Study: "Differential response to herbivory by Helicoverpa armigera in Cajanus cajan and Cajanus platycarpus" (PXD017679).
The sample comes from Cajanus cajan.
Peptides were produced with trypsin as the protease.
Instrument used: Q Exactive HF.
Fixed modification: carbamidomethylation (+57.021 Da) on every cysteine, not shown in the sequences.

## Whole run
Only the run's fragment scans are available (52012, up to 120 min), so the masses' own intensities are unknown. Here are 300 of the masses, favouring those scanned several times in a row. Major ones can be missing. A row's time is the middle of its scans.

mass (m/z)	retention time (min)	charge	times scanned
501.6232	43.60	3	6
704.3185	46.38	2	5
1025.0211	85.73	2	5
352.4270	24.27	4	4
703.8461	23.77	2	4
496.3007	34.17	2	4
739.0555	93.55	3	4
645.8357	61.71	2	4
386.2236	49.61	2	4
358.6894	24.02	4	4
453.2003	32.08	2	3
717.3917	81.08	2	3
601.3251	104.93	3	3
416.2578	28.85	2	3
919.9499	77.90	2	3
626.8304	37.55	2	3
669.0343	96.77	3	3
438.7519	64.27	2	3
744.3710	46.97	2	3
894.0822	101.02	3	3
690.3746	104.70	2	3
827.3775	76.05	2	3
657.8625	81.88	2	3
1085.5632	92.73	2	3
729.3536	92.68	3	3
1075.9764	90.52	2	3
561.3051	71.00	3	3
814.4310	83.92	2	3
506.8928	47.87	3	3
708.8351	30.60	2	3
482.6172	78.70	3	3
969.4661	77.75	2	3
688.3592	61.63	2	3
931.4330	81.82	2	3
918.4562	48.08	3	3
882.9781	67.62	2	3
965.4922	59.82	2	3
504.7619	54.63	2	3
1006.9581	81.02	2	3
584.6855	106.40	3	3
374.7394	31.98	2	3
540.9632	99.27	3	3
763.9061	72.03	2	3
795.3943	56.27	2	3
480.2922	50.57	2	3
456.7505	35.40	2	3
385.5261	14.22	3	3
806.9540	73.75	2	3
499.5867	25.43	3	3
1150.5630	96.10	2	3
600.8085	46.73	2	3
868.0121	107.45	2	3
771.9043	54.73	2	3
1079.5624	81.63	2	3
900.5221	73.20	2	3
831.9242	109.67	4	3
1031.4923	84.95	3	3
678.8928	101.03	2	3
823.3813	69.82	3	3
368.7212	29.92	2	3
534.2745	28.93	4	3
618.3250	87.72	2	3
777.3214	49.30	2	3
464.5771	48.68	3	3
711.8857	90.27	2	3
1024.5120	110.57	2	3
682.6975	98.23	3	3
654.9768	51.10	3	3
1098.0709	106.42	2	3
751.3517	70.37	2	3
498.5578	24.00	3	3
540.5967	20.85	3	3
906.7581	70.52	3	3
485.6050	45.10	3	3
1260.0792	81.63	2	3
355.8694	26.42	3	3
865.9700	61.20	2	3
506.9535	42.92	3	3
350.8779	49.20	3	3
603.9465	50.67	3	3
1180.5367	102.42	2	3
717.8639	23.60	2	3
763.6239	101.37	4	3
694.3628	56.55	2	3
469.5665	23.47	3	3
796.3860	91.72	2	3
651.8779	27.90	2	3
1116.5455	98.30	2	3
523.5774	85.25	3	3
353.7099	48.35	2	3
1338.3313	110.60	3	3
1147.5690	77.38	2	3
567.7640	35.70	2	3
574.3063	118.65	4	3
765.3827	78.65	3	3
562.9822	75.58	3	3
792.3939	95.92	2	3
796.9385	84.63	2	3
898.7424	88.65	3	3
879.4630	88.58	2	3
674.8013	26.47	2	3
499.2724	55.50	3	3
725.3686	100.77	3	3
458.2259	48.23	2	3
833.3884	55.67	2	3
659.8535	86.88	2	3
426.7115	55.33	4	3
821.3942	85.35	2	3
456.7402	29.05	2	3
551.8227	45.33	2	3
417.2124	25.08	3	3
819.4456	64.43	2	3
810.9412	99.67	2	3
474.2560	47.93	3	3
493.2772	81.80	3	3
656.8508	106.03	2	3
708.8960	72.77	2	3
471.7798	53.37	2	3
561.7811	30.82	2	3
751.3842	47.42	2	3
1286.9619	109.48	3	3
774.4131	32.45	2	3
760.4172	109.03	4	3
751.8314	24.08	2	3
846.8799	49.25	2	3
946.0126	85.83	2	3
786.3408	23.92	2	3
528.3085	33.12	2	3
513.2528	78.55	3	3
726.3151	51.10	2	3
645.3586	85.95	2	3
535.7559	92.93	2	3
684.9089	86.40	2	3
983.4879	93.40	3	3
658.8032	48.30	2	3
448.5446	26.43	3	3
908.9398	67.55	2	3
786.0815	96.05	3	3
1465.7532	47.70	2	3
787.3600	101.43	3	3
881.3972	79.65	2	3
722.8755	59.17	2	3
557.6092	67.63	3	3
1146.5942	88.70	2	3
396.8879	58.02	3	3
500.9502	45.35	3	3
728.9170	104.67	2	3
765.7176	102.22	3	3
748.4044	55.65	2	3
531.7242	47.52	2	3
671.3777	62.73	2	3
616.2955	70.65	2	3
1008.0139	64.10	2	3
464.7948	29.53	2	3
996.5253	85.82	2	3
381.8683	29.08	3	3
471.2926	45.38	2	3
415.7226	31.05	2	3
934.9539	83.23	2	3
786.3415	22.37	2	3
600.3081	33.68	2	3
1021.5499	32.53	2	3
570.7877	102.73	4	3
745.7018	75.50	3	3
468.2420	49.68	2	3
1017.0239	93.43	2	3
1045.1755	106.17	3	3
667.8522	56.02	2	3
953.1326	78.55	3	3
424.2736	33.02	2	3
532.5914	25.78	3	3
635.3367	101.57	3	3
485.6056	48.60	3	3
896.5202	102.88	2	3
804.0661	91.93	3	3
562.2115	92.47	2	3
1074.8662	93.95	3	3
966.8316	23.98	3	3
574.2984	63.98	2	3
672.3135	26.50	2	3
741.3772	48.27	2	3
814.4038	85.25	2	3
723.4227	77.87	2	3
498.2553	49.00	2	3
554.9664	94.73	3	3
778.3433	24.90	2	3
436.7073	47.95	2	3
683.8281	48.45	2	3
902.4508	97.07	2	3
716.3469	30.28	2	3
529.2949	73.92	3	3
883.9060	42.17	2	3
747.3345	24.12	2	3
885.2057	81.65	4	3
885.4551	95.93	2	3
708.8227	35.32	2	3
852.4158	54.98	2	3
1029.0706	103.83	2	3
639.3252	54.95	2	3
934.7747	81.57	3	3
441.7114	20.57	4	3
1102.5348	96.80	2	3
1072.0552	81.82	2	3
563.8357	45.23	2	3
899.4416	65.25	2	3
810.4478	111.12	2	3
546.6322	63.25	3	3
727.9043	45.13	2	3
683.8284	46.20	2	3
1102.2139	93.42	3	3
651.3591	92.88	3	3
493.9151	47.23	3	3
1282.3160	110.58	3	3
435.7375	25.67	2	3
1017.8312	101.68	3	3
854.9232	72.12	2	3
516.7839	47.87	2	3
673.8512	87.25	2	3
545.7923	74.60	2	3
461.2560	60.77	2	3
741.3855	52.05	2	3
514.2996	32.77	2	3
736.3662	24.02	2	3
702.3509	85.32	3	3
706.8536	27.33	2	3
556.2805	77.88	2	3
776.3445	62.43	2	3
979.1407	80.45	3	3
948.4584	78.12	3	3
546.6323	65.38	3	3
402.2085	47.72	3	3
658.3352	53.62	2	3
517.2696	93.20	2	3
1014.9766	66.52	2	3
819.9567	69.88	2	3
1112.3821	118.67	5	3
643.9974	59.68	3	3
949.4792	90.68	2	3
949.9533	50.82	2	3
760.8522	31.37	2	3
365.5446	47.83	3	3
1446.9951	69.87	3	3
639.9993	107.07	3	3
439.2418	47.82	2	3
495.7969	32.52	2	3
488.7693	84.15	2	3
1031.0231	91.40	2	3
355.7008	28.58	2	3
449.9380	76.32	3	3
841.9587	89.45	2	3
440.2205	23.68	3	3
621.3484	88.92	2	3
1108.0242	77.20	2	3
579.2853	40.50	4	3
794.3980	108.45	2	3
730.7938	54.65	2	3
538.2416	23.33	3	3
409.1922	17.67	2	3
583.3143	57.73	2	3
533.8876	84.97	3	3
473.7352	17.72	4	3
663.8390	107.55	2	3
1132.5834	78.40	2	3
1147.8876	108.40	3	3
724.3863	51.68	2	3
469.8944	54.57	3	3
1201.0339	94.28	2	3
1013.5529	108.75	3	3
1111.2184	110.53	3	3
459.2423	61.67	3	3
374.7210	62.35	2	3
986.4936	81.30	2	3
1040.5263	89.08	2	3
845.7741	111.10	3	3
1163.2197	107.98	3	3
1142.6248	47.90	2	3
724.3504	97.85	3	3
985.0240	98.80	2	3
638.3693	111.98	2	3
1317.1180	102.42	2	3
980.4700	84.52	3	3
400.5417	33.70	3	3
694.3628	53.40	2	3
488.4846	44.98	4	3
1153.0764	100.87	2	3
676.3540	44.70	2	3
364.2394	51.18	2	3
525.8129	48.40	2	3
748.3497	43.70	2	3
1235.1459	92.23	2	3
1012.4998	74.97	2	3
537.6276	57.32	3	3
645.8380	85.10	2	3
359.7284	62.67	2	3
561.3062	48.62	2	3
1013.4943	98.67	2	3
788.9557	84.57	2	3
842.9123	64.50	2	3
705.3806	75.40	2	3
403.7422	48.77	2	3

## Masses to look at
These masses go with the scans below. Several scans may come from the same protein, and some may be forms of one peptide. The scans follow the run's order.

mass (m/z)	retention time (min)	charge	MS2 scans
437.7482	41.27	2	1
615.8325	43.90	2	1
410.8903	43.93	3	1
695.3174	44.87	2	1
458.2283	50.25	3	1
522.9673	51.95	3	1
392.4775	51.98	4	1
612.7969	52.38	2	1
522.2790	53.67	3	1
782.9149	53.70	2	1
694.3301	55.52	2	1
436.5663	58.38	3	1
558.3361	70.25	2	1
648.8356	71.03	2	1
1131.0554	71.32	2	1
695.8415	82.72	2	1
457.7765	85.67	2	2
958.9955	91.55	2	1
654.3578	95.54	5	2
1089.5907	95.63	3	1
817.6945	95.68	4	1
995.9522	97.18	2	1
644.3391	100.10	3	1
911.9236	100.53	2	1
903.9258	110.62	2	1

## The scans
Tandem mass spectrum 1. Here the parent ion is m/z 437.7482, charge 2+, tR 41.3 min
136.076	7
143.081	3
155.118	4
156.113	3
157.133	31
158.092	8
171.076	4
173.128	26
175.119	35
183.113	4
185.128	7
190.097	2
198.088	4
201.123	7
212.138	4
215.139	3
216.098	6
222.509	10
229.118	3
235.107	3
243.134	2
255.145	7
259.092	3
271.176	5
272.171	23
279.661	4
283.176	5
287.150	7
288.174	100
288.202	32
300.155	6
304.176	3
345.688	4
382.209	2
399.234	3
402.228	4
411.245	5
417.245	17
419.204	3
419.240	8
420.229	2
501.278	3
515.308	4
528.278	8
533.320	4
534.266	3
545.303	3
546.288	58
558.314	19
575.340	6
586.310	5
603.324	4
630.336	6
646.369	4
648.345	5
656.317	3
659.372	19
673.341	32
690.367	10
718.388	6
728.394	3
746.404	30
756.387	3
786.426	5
Annotated peaks:
| m/z | ion |
|---|---|
| 175.119 | y1 +R |
| 272.171 | y2 +P |
| 575.340 | y4 +FR |
| 288.174 | y4^2 |
| 690.367 | y5 +D |
| 345.688 | y5^2 |
| 402.228 | y6^2 +L |
| 185.128 | b2 +AL |
| 300.155 | b3 +D |
| 603.324 | b5 +FR |
| 158.092 | y1-NH3 |
| 255.145 | y2-NH3 |
| 411.245 | y3-NH3 |
| 558.314 | y4-NH3 |
| 279.661 | y4-NH3^2 |
| 673.341 | y5-NH3 |
| 786.426 | y6-NH3 |
| 157.133 | a2 |
| 201.123 | internal LD-CO |
| 229.118 | internal LD |
| 304.176 | internal FR |
| 419.204 | internal DFR |
Sequence: ALDFRPR
Probability correct: 98%
Competing matches: n/a
Protein: a variant or close relative of Serine hydroxymethyltransferase (KK1_003263, A0A151SQI9)

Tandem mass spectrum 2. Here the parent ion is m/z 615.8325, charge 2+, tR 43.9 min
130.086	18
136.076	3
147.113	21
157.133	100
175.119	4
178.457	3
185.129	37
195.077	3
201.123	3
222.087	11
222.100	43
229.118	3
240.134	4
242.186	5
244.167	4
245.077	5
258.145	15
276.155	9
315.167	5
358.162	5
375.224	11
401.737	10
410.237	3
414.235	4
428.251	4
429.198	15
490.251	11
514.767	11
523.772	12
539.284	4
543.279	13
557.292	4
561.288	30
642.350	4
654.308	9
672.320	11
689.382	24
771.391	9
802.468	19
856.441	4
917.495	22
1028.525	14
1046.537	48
Annotated peaks:
| m/z | ion |
|---|---|
| 147.113 | y1 +K |
| 276.155 | y2 +E |
| 375.224 | y3 +V |
| 490.251 | y4 +D |
| 561.288 | y5 +A |
| 689.382 | y6 +K |
| 802.468 | y7 +L |
| 401.737 | y7^2 |
| 917.495 | y8 +D |
| 1046.537 | y9 +E |
| 523.772 | y9^2 |
| 185.129 | b2 +AI |
| 429.198 | b4 +ED |
| 856.441 | b8 |
| 130.086 | y1-NH3 |
| 258.145 | y2-H2O |
| 543.279 | y5-H2O |
| 1028.525 | y9-H2O |
| 514.767 | y9-H2O^2 |
| 157.133 | a2 |
| 201.123 | internal DL-CO |
| 229.118 | internal DL |
| 242.186 | internal LK |
| 245.077 | internal ED |
| 315.167 | internal KAD |
| 358.162 | internal IED |
| 414.235 | internal KADV |
| 428.251 | internal DLKA |
Sequence: AIEDLKADVEK
Probability correct: 99%
Competing matches: n/a
Protein: Serine hydroxymethyltransferase (KK1_003263, A0A151SQI9)

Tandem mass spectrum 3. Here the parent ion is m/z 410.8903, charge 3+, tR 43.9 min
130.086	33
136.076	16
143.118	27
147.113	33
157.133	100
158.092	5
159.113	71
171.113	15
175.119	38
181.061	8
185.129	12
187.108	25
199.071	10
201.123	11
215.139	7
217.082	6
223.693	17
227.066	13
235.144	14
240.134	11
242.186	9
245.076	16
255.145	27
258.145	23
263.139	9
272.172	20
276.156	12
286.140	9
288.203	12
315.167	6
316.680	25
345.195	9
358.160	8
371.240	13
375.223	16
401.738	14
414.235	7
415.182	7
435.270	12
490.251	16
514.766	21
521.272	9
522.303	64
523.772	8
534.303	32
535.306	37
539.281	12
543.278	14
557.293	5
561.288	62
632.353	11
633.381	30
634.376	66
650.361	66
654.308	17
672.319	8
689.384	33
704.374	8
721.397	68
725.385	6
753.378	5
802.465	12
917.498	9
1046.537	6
Same neutral mass as scan 2, in a different charge state and at about the same time. Shared peaks include that scan's y4, y5, y6, y7, y7^2, y8, y9 and y9^2.
Annotated peaks:
| m/z | ion |
|---|---|
| 147.113 | y1 +K |
| 276.156 | y2 +E |
| 375.223 | y3 +V |
| 490.251 | y4 +D |
| 561.288 | y5 +A |
| 689.384 | y6 +K |
| 345.195 | y6^2 |
| 802.465 | y7 +L |
| 401.738 | y7^2 |
| 917.498 | y8 +D |
| 1046.537 | y9 +E |
| 523.772 | y9^2 |
| 185.129 | b2 +AI |
| 130.086 | y1-NH3 |
| 258.145 | y2-H2O |
| 543.278 | y5-H2O |
| 514.766 | y9-H2O^2 |
| 157.133 | a2 |
| 286.140 | internal ADV |
| 315.167 | internal KAD |
| 358.160 | internal IED |
| 414.235 | internal KADV |
| 415.182 | internal ADVE |
Sequence: AIEDLKADVEK
Probability correct: 99%
Competing matches: n/a
Protein: Serine hydroxymethyltransferase (KK1_003263, A0A151SQI9)

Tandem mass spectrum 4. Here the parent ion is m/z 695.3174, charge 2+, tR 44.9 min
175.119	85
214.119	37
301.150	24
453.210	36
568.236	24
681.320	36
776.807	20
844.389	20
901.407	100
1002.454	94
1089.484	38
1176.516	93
Annotated peaks:
| m/z | ion |
|---|---|
| 175.119 | y1 +R |
| 453.210 | y3 +YD |
| 568.236 | y4 +D |
| 681.320 | y5 +I |
| 844.389 | y6 +Y |
| 901.407 | y7 +G |
| 1002.454 | y8 +T |
| 1089.484 | y9 +S |
| 1176.516 | y10 +S |
| 214.119 | b2 +VN |
| 301.150 | b3 +S |
Sequence: VNSSTGYIDYDR
Probability correct: 99%
Competing matches: n/a
Protein: a variant or close relative of Serine hydroxymethyltransferase (KK1_003263, A0A151SQI9)

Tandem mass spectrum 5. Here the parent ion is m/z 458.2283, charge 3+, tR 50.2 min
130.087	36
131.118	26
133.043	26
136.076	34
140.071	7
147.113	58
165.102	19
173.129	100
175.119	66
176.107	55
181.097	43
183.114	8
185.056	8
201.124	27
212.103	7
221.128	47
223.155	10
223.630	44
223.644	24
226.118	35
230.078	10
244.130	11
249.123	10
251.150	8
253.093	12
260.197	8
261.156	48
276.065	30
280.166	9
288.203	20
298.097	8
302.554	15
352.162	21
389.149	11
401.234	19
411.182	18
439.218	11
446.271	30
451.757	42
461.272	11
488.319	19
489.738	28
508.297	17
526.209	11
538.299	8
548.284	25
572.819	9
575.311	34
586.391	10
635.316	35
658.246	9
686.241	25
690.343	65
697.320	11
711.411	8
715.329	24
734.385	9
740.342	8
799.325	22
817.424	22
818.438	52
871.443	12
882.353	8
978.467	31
Annotated peaks:
| m/z | ion |
|---|---|
| 147.113 | y1 +K |
| 261.156 | y2 +N |
| 461.272 | y4 +TV |
| 711.411 | y6 +HI |
| 871.443 | y7 +C |
| 389.149 | b3 +LCD |
| 799.325 | b6 +LCH |
| 130.087 | y1-NH3 |
| 244.130 | y2-NH3 |
| 133.043 | Imm-C(cam) |
Sequence: LCDLCHITVNK
Probability correct: 90%
Competing matches: n/a
Protein: Serine hydroxymethyltransferase (KK1_003263, A0A151SQI9)

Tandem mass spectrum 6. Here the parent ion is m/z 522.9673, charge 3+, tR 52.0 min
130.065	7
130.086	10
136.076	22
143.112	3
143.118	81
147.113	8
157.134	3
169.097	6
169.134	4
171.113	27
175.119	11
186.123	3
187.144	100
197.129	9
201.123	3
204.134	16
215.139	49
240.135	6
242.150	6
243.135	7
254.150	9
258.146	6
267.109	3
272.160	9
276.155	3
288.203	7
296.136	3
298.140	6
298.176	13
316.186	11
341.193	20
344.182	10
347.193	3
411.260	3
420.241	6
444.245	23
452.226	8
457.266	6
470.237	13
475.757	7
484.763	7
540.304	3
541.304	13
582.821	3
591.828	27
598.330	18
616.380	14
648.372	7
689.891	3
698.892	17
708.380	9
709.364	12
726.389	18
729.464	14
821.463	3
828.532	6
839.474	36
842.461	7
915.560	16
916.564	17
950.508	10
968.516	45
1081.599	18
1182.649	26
Annotated peaks:
| m/z | ion |
|---|---|
| 147.113 | y1 +K |
| 204.134 | y2 +G |
| 341.193 | y3 +H |
| 470.237 | y4 +E |
| 598.330 | y5 +K |
| 726.389 | y6 +Q |
| 839.474 | y7 +I |
| 420.241 | y7^2 |
| 968.516 | y8 +E |
| 484.763 | y8^2 |
| 1081.599 | y9 +L |
| 541.304 | y9^2 |
| 1182.649 | y10 +T |
| 591.828 | y10^2 |
| 648.372 | y11^2 +L |
| 698.892 | y12^2 +T |
| 171.113 | b2 +AV |
| 272.160 | b3 +T |
| 130.086 | y1-NH3 |
| 186.123 | y2-H2O |
| 452.226 | y4-H2O |
| 708.380 | y6-H2O |
| 709.364 | y6-NH3 |
| 821.463 | y7-H2O |
| 950.508 | y8-H2O |
| 475.757 | y8-H2O^2 |
| 582.821 | y10-H2O^2 |
| 689.891 | y12-H2O^2 |
| 254.150 | b3-H2O |
| 143.118 | a2 |
| 187.144 | internal TL-CO |
| 197.129 | internal TL-H2O |
| 201.123 | internal VT |
| 215.139 | internal TL |
| 240.135 | internal KE-H2O |
| 242.150 | internal IQ |
| 243.135 | internal LE |
| 258.146 | internal KE |
| 267.109 | internal EH |
| 298.176 | internal TLT-H2O |
| 316.186 | internal TLT |
| 344.182 | internal TLE |
| 457.266 | internal LTLE |
Sequence: AVTLTLEIQKEHGK
Probability correct: 99%
Competing matches: n/a
Protein: Serine hydroxymethyltransferase (KK1_003263, A0A151SQI9)

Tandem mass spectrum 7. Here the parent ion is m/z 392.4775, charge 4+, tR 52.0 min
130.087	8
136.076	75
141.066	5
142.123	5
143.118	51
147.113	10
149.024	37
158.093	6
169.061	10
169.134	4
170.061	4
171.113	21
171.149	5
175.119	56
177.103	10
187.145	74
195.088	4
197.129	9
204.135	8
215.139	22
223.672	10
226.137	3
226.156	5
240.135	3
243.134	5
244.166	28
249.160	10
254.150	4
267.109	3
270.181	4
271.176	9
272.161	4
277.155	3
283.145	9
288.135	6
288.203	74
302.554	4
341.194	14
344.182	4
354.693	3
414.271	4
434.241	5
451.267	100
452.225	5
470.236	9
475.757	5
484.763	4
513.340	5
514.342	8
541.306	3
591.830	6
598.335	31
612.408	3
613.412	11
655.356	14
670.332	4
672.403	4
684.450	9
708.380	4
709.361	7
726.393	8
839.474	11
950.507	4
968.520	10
Same neutral mass as scan 6, at another charge and at about the same time. The peaks in common include that scan's y4, y5, y6, y7, y8, y8^2, y9^2 and y10^2.
Annotated peaks:
| m/z | ion |
|---|---|
| 147.113 | y1 +K |
| 204.135 | y2 +G |
| 341.194 | y3 +H |
| 470.236 | y4 +E |
| 598.335 | y5 +K |
| 726.393 | y6 +Q |
| 839.474 | y7 +I |
| 968.520 | y8 +E |
| 484.763 | y8^2 |
| 541.306 | y9^2 +L |
| 591.830 | y10^2 +T |
| 171.113 | b2 +AV |
| 272.161 | b3 +T |
| 130.087 | y1-NH3 |
| 452.225 | y4-H2O |
| 708.380 | y6-H2O |
| 709.361 | y6-NH3 |
| 354.693 | y6-H2O^2 |
| 950.507 | y8-H2O |
| 475.757 | y8-H2O^2 |
| 254.150 | b3-H2O |
| 143.118 | a2 |
| 244.166 | a3 |
| 344.182 | internal TLE |
Sequence: AVTLTLEIQKEHGK
Probability correct: 99%
Competing matches: n/a
Protein: Serine hydroxymethyltransferase (KK1_003263, A0A151SQI9)
Likely interfering peptide: VAVVGIPK (2+, m/z 391.76): b3 270.181, y4 414.271, y5 513.340, y6 612.408

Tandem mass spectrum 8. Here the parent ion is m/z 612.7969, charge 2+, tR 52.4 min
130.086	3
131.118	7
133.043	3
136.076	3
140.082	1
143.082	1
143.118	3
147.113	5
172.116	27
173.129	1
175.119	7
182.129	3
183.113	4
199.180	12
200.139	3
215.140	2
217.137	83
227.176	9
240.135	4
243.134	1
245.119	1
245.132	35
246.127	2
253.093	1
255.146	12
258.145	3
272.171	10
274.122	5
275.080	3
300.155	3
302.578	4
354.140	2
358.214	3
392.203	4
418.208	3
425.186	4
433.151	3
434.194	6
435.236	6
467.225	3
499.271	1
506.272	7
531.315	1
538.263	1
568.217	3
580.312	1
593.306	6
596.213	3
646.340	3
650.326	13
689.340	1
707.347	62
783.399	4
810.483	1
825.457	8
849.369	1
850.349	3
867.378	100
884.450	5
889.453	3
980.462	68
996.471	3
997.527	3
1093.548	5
Annotated peaks:
| m/z | ion |
|---|---|
| 175.119 | y1 +R |
| 272.171 | y2 +P |
| 435.236 | y3 +Y |
| 506.272 | y4 +A |
| 593.306 | y5 +S |
| 650.326 | y6 +G |
| 707.347 | y7 +G |
| 867.378 | y8 +C |
| 434.194 | y8^2 |
| 980.462 | y9 +I |
| 1093.548 | y10 +I |
| 245.132 | b2 +MI |
| 358.214 | b3 +I |
| 255.146 | y2-NH3 |
| 418.208 | y3-NH3 |
| 689.340 | y7-H2O |
| 849.369 | y8-H2O |
| 850.349 | y8-NH3 |
| 425.186 | y8-H2O^2 |
| 217.137 | a2 |
| 246.127 | internal IC-CO |
| 274.122 | internal IC |
| 275.080 | internal CGG |
| 133.043 | Imm-C(cam) |
| 136.076 | Imm-Y |
Sequence: MIICGGSAYPR
Probability correct: 99%
Competing matches: n/a
Protein: a variant or close relative of Serine hydroxymethyltransferase (KK1_003263, A0A151SQI9)
Likely interfering peptide: LLLTHDIAAEK (2+, m/z 612.35): y1 147.113, b2 227.176, y5 531.315, y6 646.340, y7 783.399, y8 884.450, y9 997.527

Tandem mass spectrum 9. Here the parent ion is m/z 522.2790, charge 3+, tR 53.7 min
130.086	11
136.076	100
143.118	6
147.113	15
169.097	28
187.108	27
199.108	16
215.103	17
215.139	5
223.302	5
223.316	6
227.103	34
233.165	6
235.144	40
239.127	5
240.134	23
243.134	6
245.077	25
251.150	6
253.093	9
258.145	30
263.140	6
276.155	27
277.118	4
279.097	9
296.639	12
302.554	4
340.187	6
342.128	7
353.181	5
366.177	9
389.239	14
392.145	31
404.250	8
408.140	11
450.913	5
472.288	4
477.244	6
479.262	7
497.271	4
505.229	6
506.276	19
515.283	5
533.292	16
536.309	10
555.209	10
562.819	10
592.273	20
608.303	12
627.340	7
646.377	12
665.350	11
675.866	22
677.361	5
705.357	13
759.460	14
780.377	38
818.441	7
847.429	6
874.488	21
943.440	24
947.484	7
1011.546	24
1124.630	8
Annotated peaks:
| m/z | ion |
|---|---|
| 147.113 | y1 +K |
| 276.155 | y2 +E |
| 404.250 | y3 +K |
| 533.292 | y4 +E |
| 646.377 | y5 +I |
| 759.460 | y6 +L |
| 874.488 | y7 +D |
| 1011.546 | y8 +H |
| 506.276 | y8^2 |
| 1124.630 | y9 +I |
| 562.819 | y9^2 |
| 627.340 | y10^2 +E |
| 675.866 | y11^2 +P |
| 450.913 | y11^3 |
| 215.103 | b2 +VD |
| 130.086 | y1-NH3 |
| 258.145 | y2-H2O |
| 515.283 | y4-H2O |
| 497.271 | y8-H2O^2 |
| 187.108 | a2 |
| 340.187 | internal PEI |
| 342.128 | internal DPE |
| 366.177 | internal IHD |
| 477.244 | internal PEIH |
| 479.262 | internal IHDL |
| 592.273 | internal PEIHD |
| 705.357 | internal PEIHDL |
Sequence: VDPEIHDLIEKEK
Probability correct: 99%
Competing matches: n/a
Protein: Serine hydroxymethyltransferase (KK1_003263, A0A151SQI9)

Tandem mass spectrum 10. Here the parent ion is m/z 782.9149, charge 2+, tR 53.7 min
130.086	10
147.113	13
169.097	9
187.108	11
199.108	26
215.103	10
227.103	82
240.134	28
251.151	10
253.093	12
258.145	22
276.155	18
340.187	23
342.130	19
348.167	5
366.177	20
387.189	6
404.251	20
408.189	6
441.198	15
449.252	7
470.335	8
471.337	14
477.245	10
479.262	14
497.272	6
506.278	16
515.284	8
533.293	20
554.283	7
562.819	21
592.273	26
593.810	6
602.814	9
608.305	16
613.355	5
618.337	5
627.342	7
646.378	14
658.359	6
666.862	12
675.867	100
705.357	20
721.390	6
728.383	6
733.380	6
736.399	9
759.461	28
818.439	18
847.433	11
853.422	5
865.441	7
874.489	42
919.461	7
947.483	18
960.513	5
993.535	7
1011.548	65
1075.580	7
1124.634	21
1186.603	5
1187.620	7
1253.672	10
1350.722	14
Same neutral mass as scan 9, in a different charge state and at about the same time. The peaks in common include that scan's y6, y7, y8, y8^2, y9, y9^2, y10^2 and y11^2.
Annotated peaks:
| m/z | ion |
|---|---|
| 147.113 | y1 +K |
| 276.155 | y2 +E |
| 404.251 | y3 +K |
| 533.293 | y4 +E |
| 646.378 | y5 +I |
| 759.461 | y6 +L |
| 874.489 | y7 +D |
| 1011.548 | y8 +H |
| 506.278 | y8^2 |
| 1124.634 | y9 +I |
| 562.819 | y9^2 |
| 1253.672 | y10 +E |
| 627.342 | y10^2 |
| 1350.722 | y11 +P |
| 675.867 | y11^2 |
| 733.380 | y12^2 +D |
| 215.103 | b2 +VD |
| 441.198 | b4 +PE |
| 554.283 | b5 +I |
| 919.461 | b8 +HDL |
| 130.086 | y1-NH3 |
| 258.145 | y2-H2O |
| 515.284 | y4-H2O |
| 993.535 | y8-H2O |
| 497.272 | y8-H2O^2 |
| 618.337 | y10-H2O^2 |
| 666.862 | y11-H2O^2 |
| 187.108 | a2 |
| 199.108 | internal PE-CO |
| 227.103 | internal PE |
| 251.151 | internal IH |
| 253.093 | internal HD |
| 340.187 | internal PEI |
| 342.130 | internal DPE |
| 366.177 | internal IHD |
| 387.189 | internal EKE |
| 477.245 | internal PEIH |
| 479.262 | internal IHDL |
| 592.273 | internal PEIHD |
| 705.357 | internal PEIHDL |
Sequence: VDPEIHDLIEKEK
Probability correct: 99%
Competing matches: n/a
Protein: Serine hydroxymethyltransferase (KK1_003263, A0A151SQI9)

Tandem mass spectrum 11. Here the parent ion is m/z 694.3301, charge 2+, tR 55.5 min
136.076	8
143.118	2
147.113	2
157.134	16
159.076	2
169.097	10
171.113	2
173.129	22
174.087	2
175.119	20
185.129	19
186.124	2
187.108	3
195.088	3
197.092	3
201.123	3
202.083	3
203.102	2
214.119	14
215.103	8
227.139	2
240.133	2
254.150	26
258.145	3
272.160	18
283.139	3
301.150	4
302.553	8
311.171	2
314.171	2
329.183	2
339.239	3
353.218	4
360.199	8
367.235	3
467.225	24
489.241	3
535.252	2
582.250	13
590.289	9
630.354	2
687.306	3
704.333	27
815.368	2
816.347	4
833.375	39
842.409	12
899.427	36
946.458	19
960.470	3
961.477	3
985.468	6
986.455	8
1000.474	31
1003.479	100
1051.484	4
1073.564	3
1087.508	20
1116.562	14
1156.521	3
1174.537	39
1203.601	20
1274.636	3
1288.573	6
Annotated peaks:
| m/z | ion |
|---|---|
| 175.119 | y1 +R |
| 467.225 | y3 +YE |
| 582.250 | y4 +D |
| 842.409 | y6 +FI |
| 899.427 | y7 +G |
| 1000.474 | y8 +T |
| 1087.508 | y9 +S |
| 1174.537 | y10 +S |
| 1288.573 | y11 +N |
| 214.119 | b2 +VN |
| 301.150 | b3 +S |
| 535.252 | y9-H2O^2 |
| 1156.521 | y10-H2O |
| 197.092 | b2-NH3 |
| 283.139 | b3-H2O |
| 186.124 | a2 |
| 136.076 | Imm-Y |
Sequence: VNSSTGFIDYER
Probability correct: 99%
Competing matches: n/a
Protein: Serine hydroxymethyltransferase (KK1_003263, A0A151SQI9)
Likely interfering peptide: LASIGLENTEANR (2+, m/z 694.36): b2 185.129, b3 272.160, y3 360.199, y4 489.241, y5 590.289, y6 704.333, y7 833.375, y8 946.458, y9 1003.479, y10 1116.562, y11 1203.601, y12 1274.636

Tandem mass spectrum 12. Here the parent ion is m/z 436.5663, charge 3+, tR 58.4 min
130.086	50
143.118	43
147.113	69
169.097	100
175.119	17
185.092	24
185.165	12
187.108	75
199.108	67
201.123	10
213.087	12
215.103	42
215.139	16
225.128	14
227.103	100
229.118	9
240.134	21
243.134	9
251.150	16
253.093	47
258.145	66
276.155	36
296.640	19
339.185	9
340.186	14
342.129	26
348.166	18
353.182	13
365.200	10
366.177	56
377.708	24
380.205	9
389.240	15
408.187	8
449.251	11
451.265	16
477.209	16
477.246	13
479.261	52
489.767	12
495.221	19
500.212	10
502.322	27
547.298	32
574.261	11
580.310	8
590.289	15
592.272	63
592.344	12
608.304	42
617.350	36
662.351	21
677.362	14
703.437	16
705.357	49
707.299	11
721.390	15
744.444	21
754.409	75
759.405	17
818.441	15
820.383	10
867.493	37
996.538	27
Compared with scan 9, this peptide measures about 257.14 Da lighter. Recurring here: scan 9's b2, y1 and y2. Moved by the same mass, divided by the ion's charge: that scan's y5 to 389.240 (y3 here), y6 to 502.322 (y4 here), y7 to 617.350 (y5 here), y8 to 754.409 (y6 here), y8^2 to 377.708 (y6^2 here).
Annotated peaks:
| m/z | ion |
|---|---|
| 147.113 | y1 +K |
| 276.155 | y2 +E |
| 389.240 | y3 +I |
| 502.322 | y4 +L |
| 617.350 | y5 +D |
| 754.409 | y6 +H |
| 377.708 | y6^2 |
| 867.493 | y7 +I |
| 996.538 | y8 +E |
| 547.298 | y9^2 +P |
| 365.200 | y9^3 |
| 215.103 | b2 +VD |
| 130.086 | y1-NH3 |
| 258.145 | y2-H2O |
| 489.767 | y8-H2O^2 |
| 187.108 | a2 |
| 340.186 | internal PEI |
| 342.129 | internal DPE |
| 366.177 | internal IHD |
| 477.246 | internal PEIH |
| 479.261 | internal IHDL |
| 495.221 | internal EIHD |
| 592.272 | internal PEIHD |
| 705.357 | internal PEIHDL |
Sequence: VDPEIHDLIEK
Probability correct: 99%
Competing matches: n/a
Protein: Serine hydroxymethyltransferase (KK1_003263, A0A151SQI9)

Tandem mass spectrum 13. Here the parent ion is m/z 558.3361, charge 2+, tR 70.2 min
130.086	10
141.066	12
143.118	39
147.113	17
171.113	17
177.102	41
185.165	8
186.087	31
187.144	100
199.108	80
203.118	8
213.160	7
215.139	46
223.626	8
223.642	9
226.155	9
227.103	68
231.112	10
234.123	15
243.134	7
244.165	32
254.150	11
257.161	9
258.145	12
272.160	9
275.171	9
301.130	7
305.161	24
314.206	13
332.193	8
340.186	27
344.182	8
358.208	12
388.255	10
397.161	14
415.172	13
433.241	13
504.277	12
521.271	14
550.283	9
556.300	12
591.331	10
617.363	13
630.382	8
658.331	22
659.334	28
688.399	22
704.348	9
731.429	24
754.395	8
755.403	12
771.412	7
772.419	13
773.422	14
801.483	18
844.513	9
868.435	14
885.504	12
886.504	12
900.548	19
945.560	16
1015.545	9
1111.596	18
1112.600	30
Relative to scan 6, the neutral mass is about 451.22 Da lighter. Recurring here: that scan's b2, b3 and y1. Moved by the same mass: scan 6's y6 to 275.171 (y2 here), y7 to 388.255 (y3 here), y9 to 630.382 (y5 here), y10 to 731.429 (y6 here).
Annotated peaks:
| m/z | ion |
|---|---|
| 147.113 | y1 +K |
| 275.171 | y2 +Q |
| 388.255 | y3 +I |
| 630.382 | y5 +LE |
| 731.429 | y6 +T |
| 844.513 | y7 +L |
| 945.560 | y8 +T |
| 171.113 | b2 +AV |
| 272.160 | b3 +T |
| 130.086 | y1-NH3 |
| 257.161 | y2-H2O |
| 258.145 | y2-NH3 |
| 254.150 | b3-H2O |
| 143.118 | a2 |
| 244.165 | a3 |
Sequence: AVTLTLEIQK
Probability correct: 99%
Competing matches: n/a
Protein: Serine hydroxymethyltransferase (KK1_003263, A0A151SQI9)
Likely interfering peptide: AGGFPEPELIHYNPK (3+, m/z 556.95): b3 186.087, y3 358.208, y4 521.271, y5 658.331, y6 771.412

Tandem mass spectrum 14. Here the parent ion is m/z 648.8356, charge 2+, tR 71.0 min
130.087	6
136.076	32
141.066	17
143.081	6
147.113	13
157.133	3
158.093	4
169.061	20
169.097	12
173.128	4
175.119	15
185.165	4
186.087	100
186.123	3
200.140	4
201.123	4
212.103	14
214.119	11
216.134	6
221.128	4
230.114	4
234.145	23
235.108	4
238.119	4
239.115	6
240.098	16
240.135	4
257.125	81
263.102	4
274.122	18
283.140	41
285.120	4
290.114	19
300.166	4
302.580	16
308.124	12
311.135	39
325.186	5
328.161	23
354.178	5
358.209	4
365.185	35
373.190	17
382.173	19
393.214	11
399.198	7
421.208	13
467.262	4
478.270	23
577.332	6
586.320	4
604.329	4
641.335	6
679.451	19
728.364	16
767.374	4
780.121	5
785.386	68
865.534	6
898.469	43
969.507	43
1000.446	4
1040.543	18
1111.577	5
Annotated peaks:
| m/z | ion |
|---|---|
| 147.113 | y1 +K |
| 234.145 | y2 +S |
| 365.185 | y3 +M |
| 478.270 | y4 +L |
| 641.335 | y5 +Y |
| 728.364 | y6 +S |
| 785.386 | y7 +G |
| 898.469 | y8 +L |
| 969.507 | y9 +A |
| 1040.543 | y10 +A |
| 1111.577 | y11 +A |
| 186.087 | b2 +AN |
| 257.125 | b3 +A |
| 328.161 | b4 +A |
| 399.198 | b5 +A |
| 130.087 | y1-NH3 |
| 216.134 | y2-H2O |
| 767.374 | y7-H2O |
| 169.061 | b2-NH3 |
| 239.115 | b3-H2O |
| 240.098 | b3-NH3 |
| 311.135 | b4-NH3 |
| 382.173 | b5-NH3 |
| 158.093 | a2 |
| 300.166 | a4 |
| 143.081 | internal AA |
| 214.119 | internal AAA |
| 290.114 | internal GSY-H2O |
| 308.124 | internal GSY |
| 421.208 | internal LGSY |
| 136.076 | Imm-Y |
Sequence: ANAAALGSYLMSK
Probability correct: 99%
Competing matches: n/a
Protein: Serine hydroxymethyltransferase (KK1_003263, A0A151SQI9)

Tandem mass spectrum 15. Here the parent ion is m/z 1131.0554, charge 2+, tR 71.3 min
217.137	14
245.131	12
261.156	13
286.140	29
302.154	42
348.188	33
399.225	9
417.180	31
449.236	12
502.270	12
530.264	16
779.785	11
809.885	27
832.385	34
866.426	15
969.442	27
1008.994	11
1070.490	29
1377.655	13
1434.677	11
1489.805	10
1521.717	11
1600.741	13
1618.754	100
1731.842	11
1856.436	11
Annotated peaks:
| m/z | ion |
|---|---|
| 261.156 | y3 +GGK |
| 348.188 | y4 +S |
| 449.236 | y5 +T |
| 832.385 | y8 +GYY |
| 969.442 | y9 +H |
| 1070.490 | y10 +T |
| 1377.655 | y13 +GHL |
| 1434.677 | y14 +G |
| 1521.717 | y15 +S |
| 1618.754 | y16 +P |
| 809.885 | y16^2 |
| 1731.842 | y17 +L |
| 866.426 | y17^2 |
| 1008.994 | y20^2 +GLD |
| 245.131 | b2 +IM |
| 302.154 | b3 +G |
| 530.264 | b5 +LD |
| 1600.741 | y16-H2O |
| 217.137 | a2 |
| 502.270 | a5 |
| 286.140 | internal GLD |
| 399.225 | internal GLDL |
| 417.180 | internal MGLD |
Sequence: IMGLDLPSGGHLTHGYYTSGGK
Probability correct: 99%
Competing matches: n/a
Protein: Serine hydroxymethyltransferase (KK1_003263, A0A151SQI9)

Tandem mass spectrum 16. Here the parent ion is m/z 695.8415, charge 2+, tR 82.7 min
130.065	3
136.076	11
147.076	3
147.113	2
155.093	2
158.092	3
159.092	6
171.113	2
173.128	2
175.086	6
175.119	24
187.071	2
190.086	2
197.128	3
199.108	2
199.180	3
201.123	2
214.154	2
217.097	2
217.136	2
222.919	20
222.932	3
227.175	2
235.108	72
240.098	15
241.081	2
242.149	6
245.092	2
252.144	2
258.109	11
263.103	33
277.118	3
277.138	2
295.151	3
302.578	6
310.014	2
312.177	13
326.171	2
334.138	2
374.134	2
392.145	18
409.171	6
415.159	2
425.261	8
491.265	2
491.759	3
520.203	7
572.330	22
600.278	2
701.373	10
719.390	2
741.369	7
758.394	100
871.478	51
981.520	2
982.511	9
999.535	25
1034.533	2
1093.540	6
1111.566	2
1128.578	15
Annotated peaks:
| m/z | ion |
|---|---|
| 175.119 | y1 +R |
| 312.177 | y2 +H |
| 425.261 | y3 +L |
| 572.330 | y4 +F |
| 701.373 | y5 +E |
| 758.394 | y6 +G |
| 871.478 | y7 +I |
| 999.535 | y8 +Q |
| 1128.578 | y9 +E |
| 263.103 | b2 +DF |
| 392.145 | b3 +E |
| 520.203 | b4 +Q |
| 158.092 | y1-NH3 |
| 295.151 | y2-NH3 |
| 741.369 | y6-NH3 |
| 981.520 | y8-H2O |
| 982.511 | y8-NH3 |
| 491.265 | y8-H2O^2 |
| 491.759 | y8-NH3^2 |
| 245.092 | b2-H2O |
| 374.134 | b3-H2O |
| 235.108 | a2 |
| 171.113 | internal IG |
| 187.071 | internal GE |
| 214.154 | internal QI-CO |
| 240.098 | internal EQ-H2O |
| 242.149 | internal QI |
| 258.109 | internal EQ |
| 277.118 | internal FE |
| 334.138 | internal GEF |
Sequence: DFEQIGEFLHR
Probability correct: 99%
Competing matches: n/a
Protein: Serine hydroxymethyltransferase (KK1_003263, A0A151SQI9)

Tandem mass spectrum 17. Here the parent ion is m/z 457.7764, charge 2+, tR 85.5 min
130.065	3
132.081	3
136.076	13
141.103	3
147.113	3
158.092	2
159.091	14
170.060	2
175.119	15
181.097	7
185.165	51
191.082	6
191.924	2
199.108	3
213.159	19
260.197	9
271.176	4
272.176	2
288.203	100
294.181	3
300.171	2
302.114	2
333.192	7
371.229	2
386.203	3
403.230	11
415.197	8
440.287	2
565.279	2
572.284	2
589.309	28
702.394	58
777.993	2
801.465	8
Annotated peaks:
| m/z | ion |
|---|---|
| 175.119 | y1 +R |
| 288.203 | y2 +L |
| 403.230 | y3 +D |
| 589.309 | y4 +W |
| 702.394 | y5 +L |
| 801.465 | y6 +V |
| 213.159 | b2 +LV |
| 158.092 | y1-NH3 |
| 271.176 | y2-NH3 |
| 386.203 | y3-NH3 |
| 572.284 | y4-NH3 |
| 185.165 | a2 |
| 272.176 | internal LW-CO |
| 300.171 | internal LW |
| 302.114 | internal WD |
| 415.197 | internal LWD |
| 159.091 | Imm-W |
Sequence: LVLWDLR
Probability correct: 99%
Competing matches: n/a
Protein: Serine hydroxymethyltransferase (KK1_003263, A0A151SQI9)

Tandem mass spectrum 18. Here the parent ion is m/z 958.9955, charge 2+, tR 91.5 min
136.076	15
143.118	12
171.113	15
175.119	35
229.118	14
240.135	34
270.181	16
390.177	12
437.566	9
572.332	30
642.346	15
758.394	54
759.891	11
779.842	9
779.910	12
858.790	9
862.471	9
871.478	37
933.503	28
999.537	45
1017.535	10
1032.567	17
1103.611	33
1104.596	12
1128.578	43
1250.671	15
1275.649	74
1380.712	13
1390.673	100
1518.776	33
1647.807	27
Against scan 16, the neutral mass is about 526.31 Da heavier. Shared peaks include scan 16's y1, y4, y6, y7, y8 and y9.
Annotated peaks:
| m/z | ion |
|---|---|
| 175.119 | y1 +R |
| 572.332 | y4 +FLH |
| 758.394 | y6 +GE |
| 871.478 | y7 +I |
| 999.537 | y8 +Q |
| 1128.578 | y9 +E |
| 1275.649 | y10 +F |
| 1390.673 | y11 +D |
| 1518.776 | y12 +K |
| 759.891 | y12^2 |
| 1647.807 | y13 +E |
| 171.113 | b2 +GL |
| 270.181 | b3 +V |
| 642.346 | b6 +EKD |
| 143.118 | a2 |
| 229.118 | internal VE |
Sequence: GLVEKDFEQIGEFLHR
Probability correct: 99%
Competing matches: n/a
Protein: a variant or close relative of Serine hydroxymethyltransferase (KK1_003263, A0A151SQI9)

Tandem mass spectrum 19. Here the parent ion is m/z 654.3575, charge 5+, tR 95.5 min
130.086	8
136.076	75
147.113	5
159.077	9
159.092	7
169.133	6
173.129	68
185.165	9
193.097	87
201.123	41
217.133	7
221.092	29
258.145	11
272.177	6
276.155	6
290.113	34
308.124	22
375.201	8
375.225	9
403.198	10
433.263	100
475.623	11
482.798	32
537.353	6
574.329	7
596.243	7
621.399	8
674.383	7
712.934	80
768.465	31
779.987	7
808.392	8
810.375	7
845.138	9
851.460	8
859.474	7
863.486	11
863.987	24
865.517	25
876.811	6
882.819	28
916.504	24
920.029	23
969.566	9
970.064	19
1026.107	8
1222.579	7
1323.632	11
Annotated peaks:
| m/z | ion |
|---|---|
| 147.113 | y1 +K |
| 276.155 | y2 +E |
| 375.225 | y3 +V |
| 674.383 | y6 +GNK |
| 712.934 | y13^2 |
| 475.623 | y13^3 |
| 863.486 | y15^2 +WD |
| 920.029 | y16^2 +L |
| 969.566 | y17^2 +V |
| 1026.107 | y18^2 +L |
| 882.819 | y24^3 |
| 916.504 | y25^3 +T |
| 221.092 | b2 +GY |
| 308.124 | b3 +S |
| 130.086 | y1-NH3 |
| 258.145 | y2-H2O |
| 290.113 | b3-H2O |
| 403.198 | b4-H2O |
| 193.097 | a2 |
| 159.077 | internal TG |
| 173.129 | internal SL-CO |
| 201.123 | internal SL |
| 136.076 | Imm-Y |
| 159.092 | Imm-W |
| 863.987 | y15^2 iso1 |
| 970.064 | y17^2 iso1 |
Sequence: GYSLVTGGTENHLVLWDLRPLGLTGNKVEK picked at isotope +1
Probability correct: 90%
Competing matches: n/a
Protein: Serine hydroxymethyltransferase (KK1_003263, A0A151SQI9)

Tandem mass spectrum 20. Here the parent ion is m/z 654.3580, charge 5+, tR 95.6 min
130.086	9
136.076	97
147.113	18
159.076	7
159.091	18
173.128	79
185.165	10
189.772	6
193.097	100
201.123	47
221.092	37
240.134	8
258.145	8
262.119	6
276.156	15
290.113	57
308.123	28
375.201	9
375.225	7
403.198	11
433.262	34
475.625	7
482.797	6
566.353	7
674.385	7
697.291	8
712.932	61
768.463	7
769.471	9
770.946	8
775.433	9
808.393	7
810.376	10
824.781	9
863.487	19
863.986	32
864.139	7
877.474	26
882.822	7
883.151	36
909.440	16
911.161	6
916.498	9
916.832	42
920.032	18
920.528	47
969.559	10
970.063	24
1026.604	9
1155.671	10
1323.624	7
Annotated peaks:
| m/z | ion |
|---|---|
| 147.113 | y1 +K |
| 276.156 | y2 +E |
| 375.225 | y3 +V |
| 674.385 | y6 +GNK |
| 775.433 | y7 +T |
| 1155.671 | y11 |
| 712.932 | y13^2 +LR |
| 475.625 | y13^3 |
| 863.487 | y15^2 +WD |
| 920.032 | y16^2 +L |
| 969.559 | y17^2 +V |
| 882.822 | y24^3 |
| 916.498 | y25^3 +T |
| 221.092 | b2 +GY |
| 308.123 | b3 +S |
| 130.086 | y1-NH3 |
| 258.145 | y2-H2O |
| 290.113 | b3-H2O |
| 403.198 | b4-H2O |
| 193.097 | a2 |
| 159.076 | internal TG |
| 173.128 | internal SL-CO |
| 201.123 | internal SL |
| 136.076 | Imm-Y |
| 159.091 | Imm-W |
| 863.986 | y15^2 iso1 |
| 883.151 | y24^3 iso1 |
| 916.832 | y25^3 iso1 |
| 920.528 | y16^2 iso1 |
| 970.063 | y17^2 iso1 |
Sequence: GYSLVTGGTENHLVLWDLRPLGLTGNKVEK picked at isotope +1
Probability correct: 90%
Competing matches: n/a
Protein: Serine hydroxymethyltransferase (KK1_003263, A0A151SQI9)

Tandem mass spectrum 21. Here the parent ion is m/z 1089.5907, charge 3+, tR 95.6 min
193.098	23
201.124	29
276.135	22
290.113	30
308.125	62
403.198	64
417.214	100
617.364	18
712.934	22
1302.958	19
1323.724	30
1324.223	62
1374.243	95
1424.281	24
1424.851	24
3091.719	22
Annotated peaks:
| m/z | ion |
|---|---|
| 617.364 | y5 |
| 1424.851 | y13 |
| 712.934 | y13^2 |
| 1323.724 | y24^2 |
| 1374.243 | y25^2 +T |
| 308.125 | b3 +GYS |
| 290.113 | b3-H2O |
| 403.198 | b4-H2O |
| 193.098 | a2 |
| 201.124 | internal SL |
| 1324.223 | y24^2 iso1 |
Sequence: GYSLVTGGTENHLVLWDLRPLGLTGNKVEK
Probability correct: 60%
Competing matches: n/a
Protein: Serine hydroxymethyltransferase (KK1_003263, A0A151SQI9), if the peptide is right

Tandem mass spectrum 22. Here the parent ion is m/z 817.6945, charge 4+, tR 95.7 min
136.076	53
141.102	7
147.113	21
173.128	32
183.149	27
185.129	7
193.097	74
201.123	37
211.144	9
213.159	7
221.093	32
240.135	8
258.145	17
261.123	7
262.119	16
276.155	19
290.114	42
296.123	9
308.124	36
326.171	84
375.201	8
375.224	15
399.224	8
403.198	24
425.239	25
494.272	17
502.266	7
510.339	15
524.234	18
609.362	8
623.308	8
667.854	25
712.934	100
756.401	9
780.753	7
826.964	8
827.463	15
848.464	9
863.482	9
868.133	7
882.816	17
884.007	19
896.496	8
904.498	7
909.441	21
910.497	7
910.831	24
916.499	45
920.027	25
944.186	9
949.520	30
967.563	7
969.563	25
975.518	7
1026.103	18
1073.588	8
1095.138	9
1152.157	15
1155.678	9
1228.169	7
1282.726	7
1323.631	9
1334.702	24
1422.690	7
Annotated peaks:
| m/z | ion |
|---|---|
| 147.113 | y1 +K |
| 276.155 | y2 +E |
| 375.224 | y3 +V |
| 1155.678 | y11 |
| 712.934 | y13^2 +LR |
| 863.482 | y15^2 +WD |
| 920.027 | y16^2 +L |
| 969.563 | y17^2 +V |
| 1026.103 | y18^2 +L |
| 882.816 | y24^3 |
| 916.499 | y25^3 +T |
| 949.520 | y26^3 +V |
| 221.093 | b2 +GY |
| 308.124 | b3 +S |
| 258.145 | y2-H2O |
| 290.114 | b3-H2O |
| 403.198 | b4-H2O |
| 502.266 | b5-H2O |
| 193.097 | a2 |
| 173.128 | internal SL-CO |
| 183.149 | internal PL-CO |
| 201.123 | internal SL |
| 211.144 | internal PL |
| 213.159 | internal LV |
| 136.076 | Imm-Y |
Sequence: GYSLVTGGTENHLVLWDLRPLGLTGNKVEK picked at isotope +1
Probability correct: 90%
Competing matches: n/a
Protein: Serine hydroxymethyltransferase (KK1_003263, A0A151SQI9)

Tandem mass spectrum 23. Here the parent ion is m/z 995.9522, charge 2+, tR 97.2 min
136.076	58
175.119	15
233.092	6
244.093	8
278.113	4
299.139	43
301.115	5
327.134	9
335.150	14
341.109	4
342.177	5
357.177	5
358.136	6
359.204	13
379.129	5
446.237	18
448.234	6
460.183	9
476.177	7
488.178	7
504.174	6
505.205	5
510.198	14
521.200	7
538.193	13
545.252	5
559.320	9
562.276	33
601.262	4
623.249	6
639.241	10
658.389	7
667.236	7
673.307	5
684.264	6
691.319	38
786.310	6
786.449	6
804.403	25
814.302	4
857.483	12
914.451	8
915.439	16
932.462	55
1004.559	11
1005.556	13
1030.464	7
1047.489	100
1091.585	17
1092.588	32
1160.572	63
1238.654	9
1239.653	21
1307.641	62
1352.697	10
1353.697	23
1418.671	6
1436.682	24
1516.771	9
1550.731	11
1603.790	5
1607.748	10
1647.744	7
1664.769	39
Annotated peaks:
| m/z | ion |
|---|---|
| 175.119 | y1 +R |
| 335.150 | y2 +C |
| 448.234 | y3 +L |
| 562.276 | y4 +N |
| 691.319 | y5 +E |
| 804.403 | y6 +I |
| 932.462 | y7 +Q |
| 1047.489 | y8 +D |
| 1160.572 | y9 +I |
| 1307.641 | y10 +F |
| 1436.682 | y11 +E |
| 1550.731 | y12 +N |
| 1607.748 | y13 +G |
| 1664.769 | y14 +G |
| 327.134 | b2 +YY |
| 684.264 | b6 |
| 545.252 | y4-NH3 |
| 673.307 | y5-H2O |
| 914.451 | y7-H2O |
| 915.439 | y7-NH3 |
| 1030.464 | y8-NH3 |
| 1418.671 | y11-H2O |
| 1647.744 | y14-NH3 |
| 538.193 | b5-NH3 |
| 667.236 | b6-NH3 |
| 814.302 | b7-NH3 |
| 299.139 | a2 |
| 244.093 | internal NE |
| 278.113 | internal YGG |
| 301.115 | internal GNE |
| 357.177 | internal IDQ |
| 358.136 | internal GGNE |
| 136.076 | Imm-Y |
Sequence: YYGGNEFIDQIENLCR
Probability correct: 99%
Competing matches: n/a
Protein: Serine hydroxymethyltransferase (KK1_003263, A0A151SQI9)

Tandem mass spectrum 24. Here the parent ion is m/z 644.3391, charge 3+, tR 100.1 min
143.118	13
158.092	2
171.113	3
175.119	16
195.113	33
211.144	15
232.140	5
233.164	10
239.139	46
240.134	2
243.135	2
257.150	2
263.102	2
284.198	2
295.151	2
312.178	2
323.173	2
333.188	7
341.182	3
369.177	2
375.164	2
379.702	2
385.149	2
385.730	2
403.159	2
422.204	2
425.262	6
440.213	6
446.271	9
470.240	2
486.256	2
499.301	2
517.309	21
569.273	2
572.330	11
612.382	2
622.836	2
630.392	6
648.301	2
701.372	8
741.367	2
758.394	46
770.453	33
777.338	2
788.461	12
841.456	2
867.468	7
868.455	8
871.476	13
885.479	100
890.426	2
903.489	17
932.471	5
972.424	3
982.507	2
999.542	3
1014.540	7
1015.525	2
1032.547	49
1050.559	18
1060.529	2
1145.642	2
Compared with scan 16, this peptide measures about 540.33 Da heavier. Shared peaks include scan 16's y1, y2, y3, y4, y5, y6, y7 and y8. Moved by the same mass: that scan's b3 to 932.471 (b8 here), b4 to 1060.529 (b9 here).
Annotated peaks:
| m/z | ion |
|---|---|
| 175.119 | y1 +R |
| 312.178 | y2 +H |
| 425.262 | y3 +L |
| 572.330 | y4 +F |
| 701.372 | y5 +E |
| 758.394 | y6 +G |
| 379.702 | y6^2 |
| 871.476 | y7 +I |
| 999.542 | y8 +Q |
| 171.113 | b2 +GL |
| 284.198 | b3 +L |
| 932.471 | b8 |
| 1060.529 | b9 +Q |
| 158.092 | y1-NH3 |
| 295.151 | y2-NH3 |
| 741.367 | y6-NH3 |
| 982.507 | y8-NH3 |
| 143.118 | a2 |
| 486.256 | internal LEKD |
Sequence: GLLEKDFEQIGEFLHR
Probability correct: 99%
Competing matches: n/a
Protein: Serine hydroxymethyltransferase (KK1_003263, A0A151SQI9)

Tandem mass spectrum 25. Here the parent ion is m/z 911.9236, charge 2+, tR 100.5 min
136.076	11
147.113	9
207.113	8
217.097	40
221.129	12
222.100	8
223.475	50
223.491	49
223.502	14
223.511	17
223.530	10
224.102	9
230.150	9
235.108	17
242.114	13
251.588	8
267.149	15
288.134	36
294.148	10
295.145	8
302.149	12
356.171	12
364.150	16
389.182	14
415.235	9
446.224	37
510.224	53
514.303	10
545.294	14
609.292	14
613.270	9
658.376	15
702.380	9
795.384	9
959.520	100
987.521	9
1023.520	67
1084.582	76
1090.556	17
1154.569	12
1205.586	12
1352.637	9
Annotated peaks:
| m/z | ion |
|---|---|
| 147.113 | y1 +K |
| 294.148 | y2 +M(+15.99) |
| 510.224 | y4 +SE |
| 609.292 | y5 +V |
| 1023.520 | y9 |
| 1154.569 | y10 +M |
| 235.108 | b2 +FS |
| 230.150 | y2-CH4SO |
| 446.224 | y4-CH4SO |
| 545.294 | y5-CH4SO |
| 658.376 | y6-CH4SO |
| 959.520 | y9-CH4SO |
| 1090.556 | y10-CH4SO |
| 1205.586 | y11-CH4SO |
| 217.097 | b2-H2O |
| 288.134 | b3-H2O |
| 389.182 | b4-H2O |
| 207.113 | a2 |
| 302.149 | internal PGF |
| 364.150 | internal TFD |
| 415.235 | internal PGFL |
| 514.303 | internal PGFLV |
Sequence: FSATFDMPGFLVSEM(+15.99)K
Probability correct: 90%
Competing matches: n/a
Protein: a variant or close relative of Serine hydroxymethyltransferase (KK1_003263, A0A151SQI9)

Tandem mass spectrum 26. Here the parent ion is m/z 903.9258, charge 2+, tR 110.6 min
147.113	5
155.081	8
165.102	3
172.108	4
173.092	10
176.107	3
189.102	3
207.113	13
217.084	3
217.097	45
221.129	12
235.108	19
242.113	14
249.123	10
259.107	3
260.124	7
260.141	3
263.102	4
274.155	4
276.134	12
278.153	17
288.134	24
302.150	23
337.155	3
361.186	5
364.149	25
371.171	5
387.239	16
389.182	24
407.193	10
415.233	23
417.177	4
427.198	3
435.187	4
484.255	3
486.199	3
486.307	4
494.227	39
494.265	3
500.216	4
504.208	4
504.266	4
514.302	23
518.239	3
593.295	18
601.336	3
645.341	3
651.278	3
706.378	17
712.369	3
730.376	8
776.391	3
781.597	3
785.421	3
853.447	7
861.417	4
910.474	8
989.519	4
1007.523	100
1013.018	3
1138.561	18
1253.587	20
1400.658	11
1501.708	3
Relative to scan 25, this peptide measures about 16.00 Da lighter. Shared peaks include that scan's b2 and y1. Moved by the same mass: that scan's y2 to 278.153, y4 to 494.227, y5 to 593.295, y9 to 1007.523, y10 to 1138.561.
Annotated peaks:
| m/z | ion |
|---|---|
| 147.113 | y1 +K |
| 278.153 | y2 +M |
| 494.227 | y4 +SE |
| 593.295 | y5 +V |
| 706.378 | y6 +L |
| 853.447 | y7 +F |
| 910.474 | y8 +G |
| 1007.523 | y9 +P |
| 504.266 | y9^2 |
| 1138.561 | y10 +M |
| 1253.587 | y11 +D |
| 1501.708 | y13 +TF |
| 235.108 | b2 +FS |
| 407.193 | b4 +AT |
| 1400.658 | b13 |
| 260.141 | y2-H2O |
| 989.519 | y9-H2O |
| 217.097 | b2-H2O |
| 288.134 | b3-H2O |
| 389.182 | b4-H2O |
| 651.278 | b6-H2O |
| 207.113 | a2 |
| 155.081 | internal PG |
| 173.092 | internal AT |
| 217.084 | internal SE |
| 221.129 | internal TF-CO |
| 242.113 | internal SAT-H2O |
| 249.123 | internal TF |
| 260.124 | internal SAT |
| 263.102 | internal FD |
| 302.150 | internal PGF |
| 364.149 | internal TFD |
| 415.233 | internal PGFL |
| 435.187 | internal ATFD |
| 514.302 | internal PGFLV |
| 601.336 | internal PGFLVS |
Sequence: FSATFDMPGFLVSEMK
Probability correct: 99%
Competing matches: n/a
Protein: a variant or close relative of Serine hydroxymethyltransferase (KK1_003263, A0A151SQI9)

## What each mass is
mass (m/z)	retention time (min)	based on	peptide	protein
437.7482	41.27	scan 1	ALDFRPR	a variant or close relative of Serine hydroxymethyltransferase (A0A151SQI9)
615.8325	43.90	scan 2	AIEDLKADVEK	Serine hydroxymethyltransferase (A0A151SQI9)
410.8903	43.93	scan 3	AIEDLKADVEK	Serine hydroxymethyltransferase (A0A151SQI9)
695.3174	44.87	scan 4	VNSSTGYIDYDR	a variant or close relative of Serine hydroxymethyltransferase (A0A151SQI9)
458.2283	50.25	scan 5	LCDLCHITVNK	Serine hydroxymethyltransferase (A0A151SQI9)
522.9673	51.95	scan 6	AVTLTLEIQKEHGK	Serine hydroxymethyltransferase (A0A151SQI9)
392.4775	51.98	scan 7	AVTLTLEIQKEHGK	Serine hydroxymethyltransferase (A0A151SQI9)
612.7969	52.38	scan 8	MIICGGSAYPR	a variant or close relative of Serine hydroxymethyltransferase (A0A151SQI9)
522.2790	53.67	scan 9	VDPEIHDLIEKEK	Serine hydroxymethyltransferase (A0A151SQI9)
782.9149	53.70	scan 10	VDPEIHDLIEKEK	Serine hydroxymethyltransferase (A0A151SQI9)
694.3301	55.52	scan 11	VNSSTGFIDYER	Serine hydroxymethyltransferase (A0A151SQI9)
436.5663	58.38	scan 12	VDPEIHDLIEK	Serine hydroxymethyltransferase (A0A151SQI9)
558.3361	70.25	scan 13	AVTLTLEIQK	Serine hydroxymethyltransferase (A0A151SQI9)
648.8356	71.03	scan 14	ANAAALGSYLMSK	Serine hydroxymethyltransferase (A0A151SQI9)
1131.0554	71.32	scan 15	IMGLDLPSGGHLTHGYYTSGGK	Serine hydroxymethyltransferase (A0A151SQI9)
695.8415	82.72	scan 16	DFEQIGEFLHR	Serine hydroxymethyltransferase (A0A151SQI9)
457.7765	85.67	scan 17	LVLWDLR	Serine hydroxymethyltransferase (A0A151SQI9)
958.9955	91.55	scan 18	GLVEKDFEQIGEFLHR	a variant or close relative of Serine hydroxymethyltransferase (A0A151SQI9)
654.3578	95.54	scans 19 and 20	GYSLVTGGTENHLVLWDLRPLGLTGNKVEK picked at isotope +1	Serine hydroxymethyltransferase (A0A151SQI9)
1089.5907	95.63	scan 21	GYSLVTGGTENHLVLWDLRPLGLTGNKVEK (uncertain)	Serine hydroxymethyltransferase (A0A151SQI9), if the peptide is right
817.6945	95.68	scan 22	GYSLVTGGTENHLVLWDLRPLGLTGNKVEK picked at isotope +1	Serine hydroxymethyltransferase (A0A151SQI9)
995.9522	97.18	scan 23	YYGGNEFIDQIENLCR	Serine hydroxymethyltransferase (A0A151SQI9)
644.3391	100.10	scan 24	GLLEKDFEQIGEFLHR	Serine hydroxymethyltransferase (A0A151SQI9)
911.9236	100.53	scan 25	FSATFDMPGFLVSEM(+15.99)K	a variant or close relative of Serine hydroxymethyltransferase (A0A151SQI9)
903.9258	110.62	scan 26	FSATFDMPGFLVSEMK	a variant or close relative of Serine hydroxymethyltransferase (A0A151SQI9)

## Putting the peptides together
- Scans 1, 2, 3, 4, 5, 6, 7, 8, 9, 10, 11, 12, 13, 14, 15, 16, 17, 18, 19, 20, 22, 23, 24, 25 and 26: 19 peptides of Serine hydroxymethyltransferase (KK1_003263, A0A151SQI9) or of its close relatives. Scan 21 may belong here too.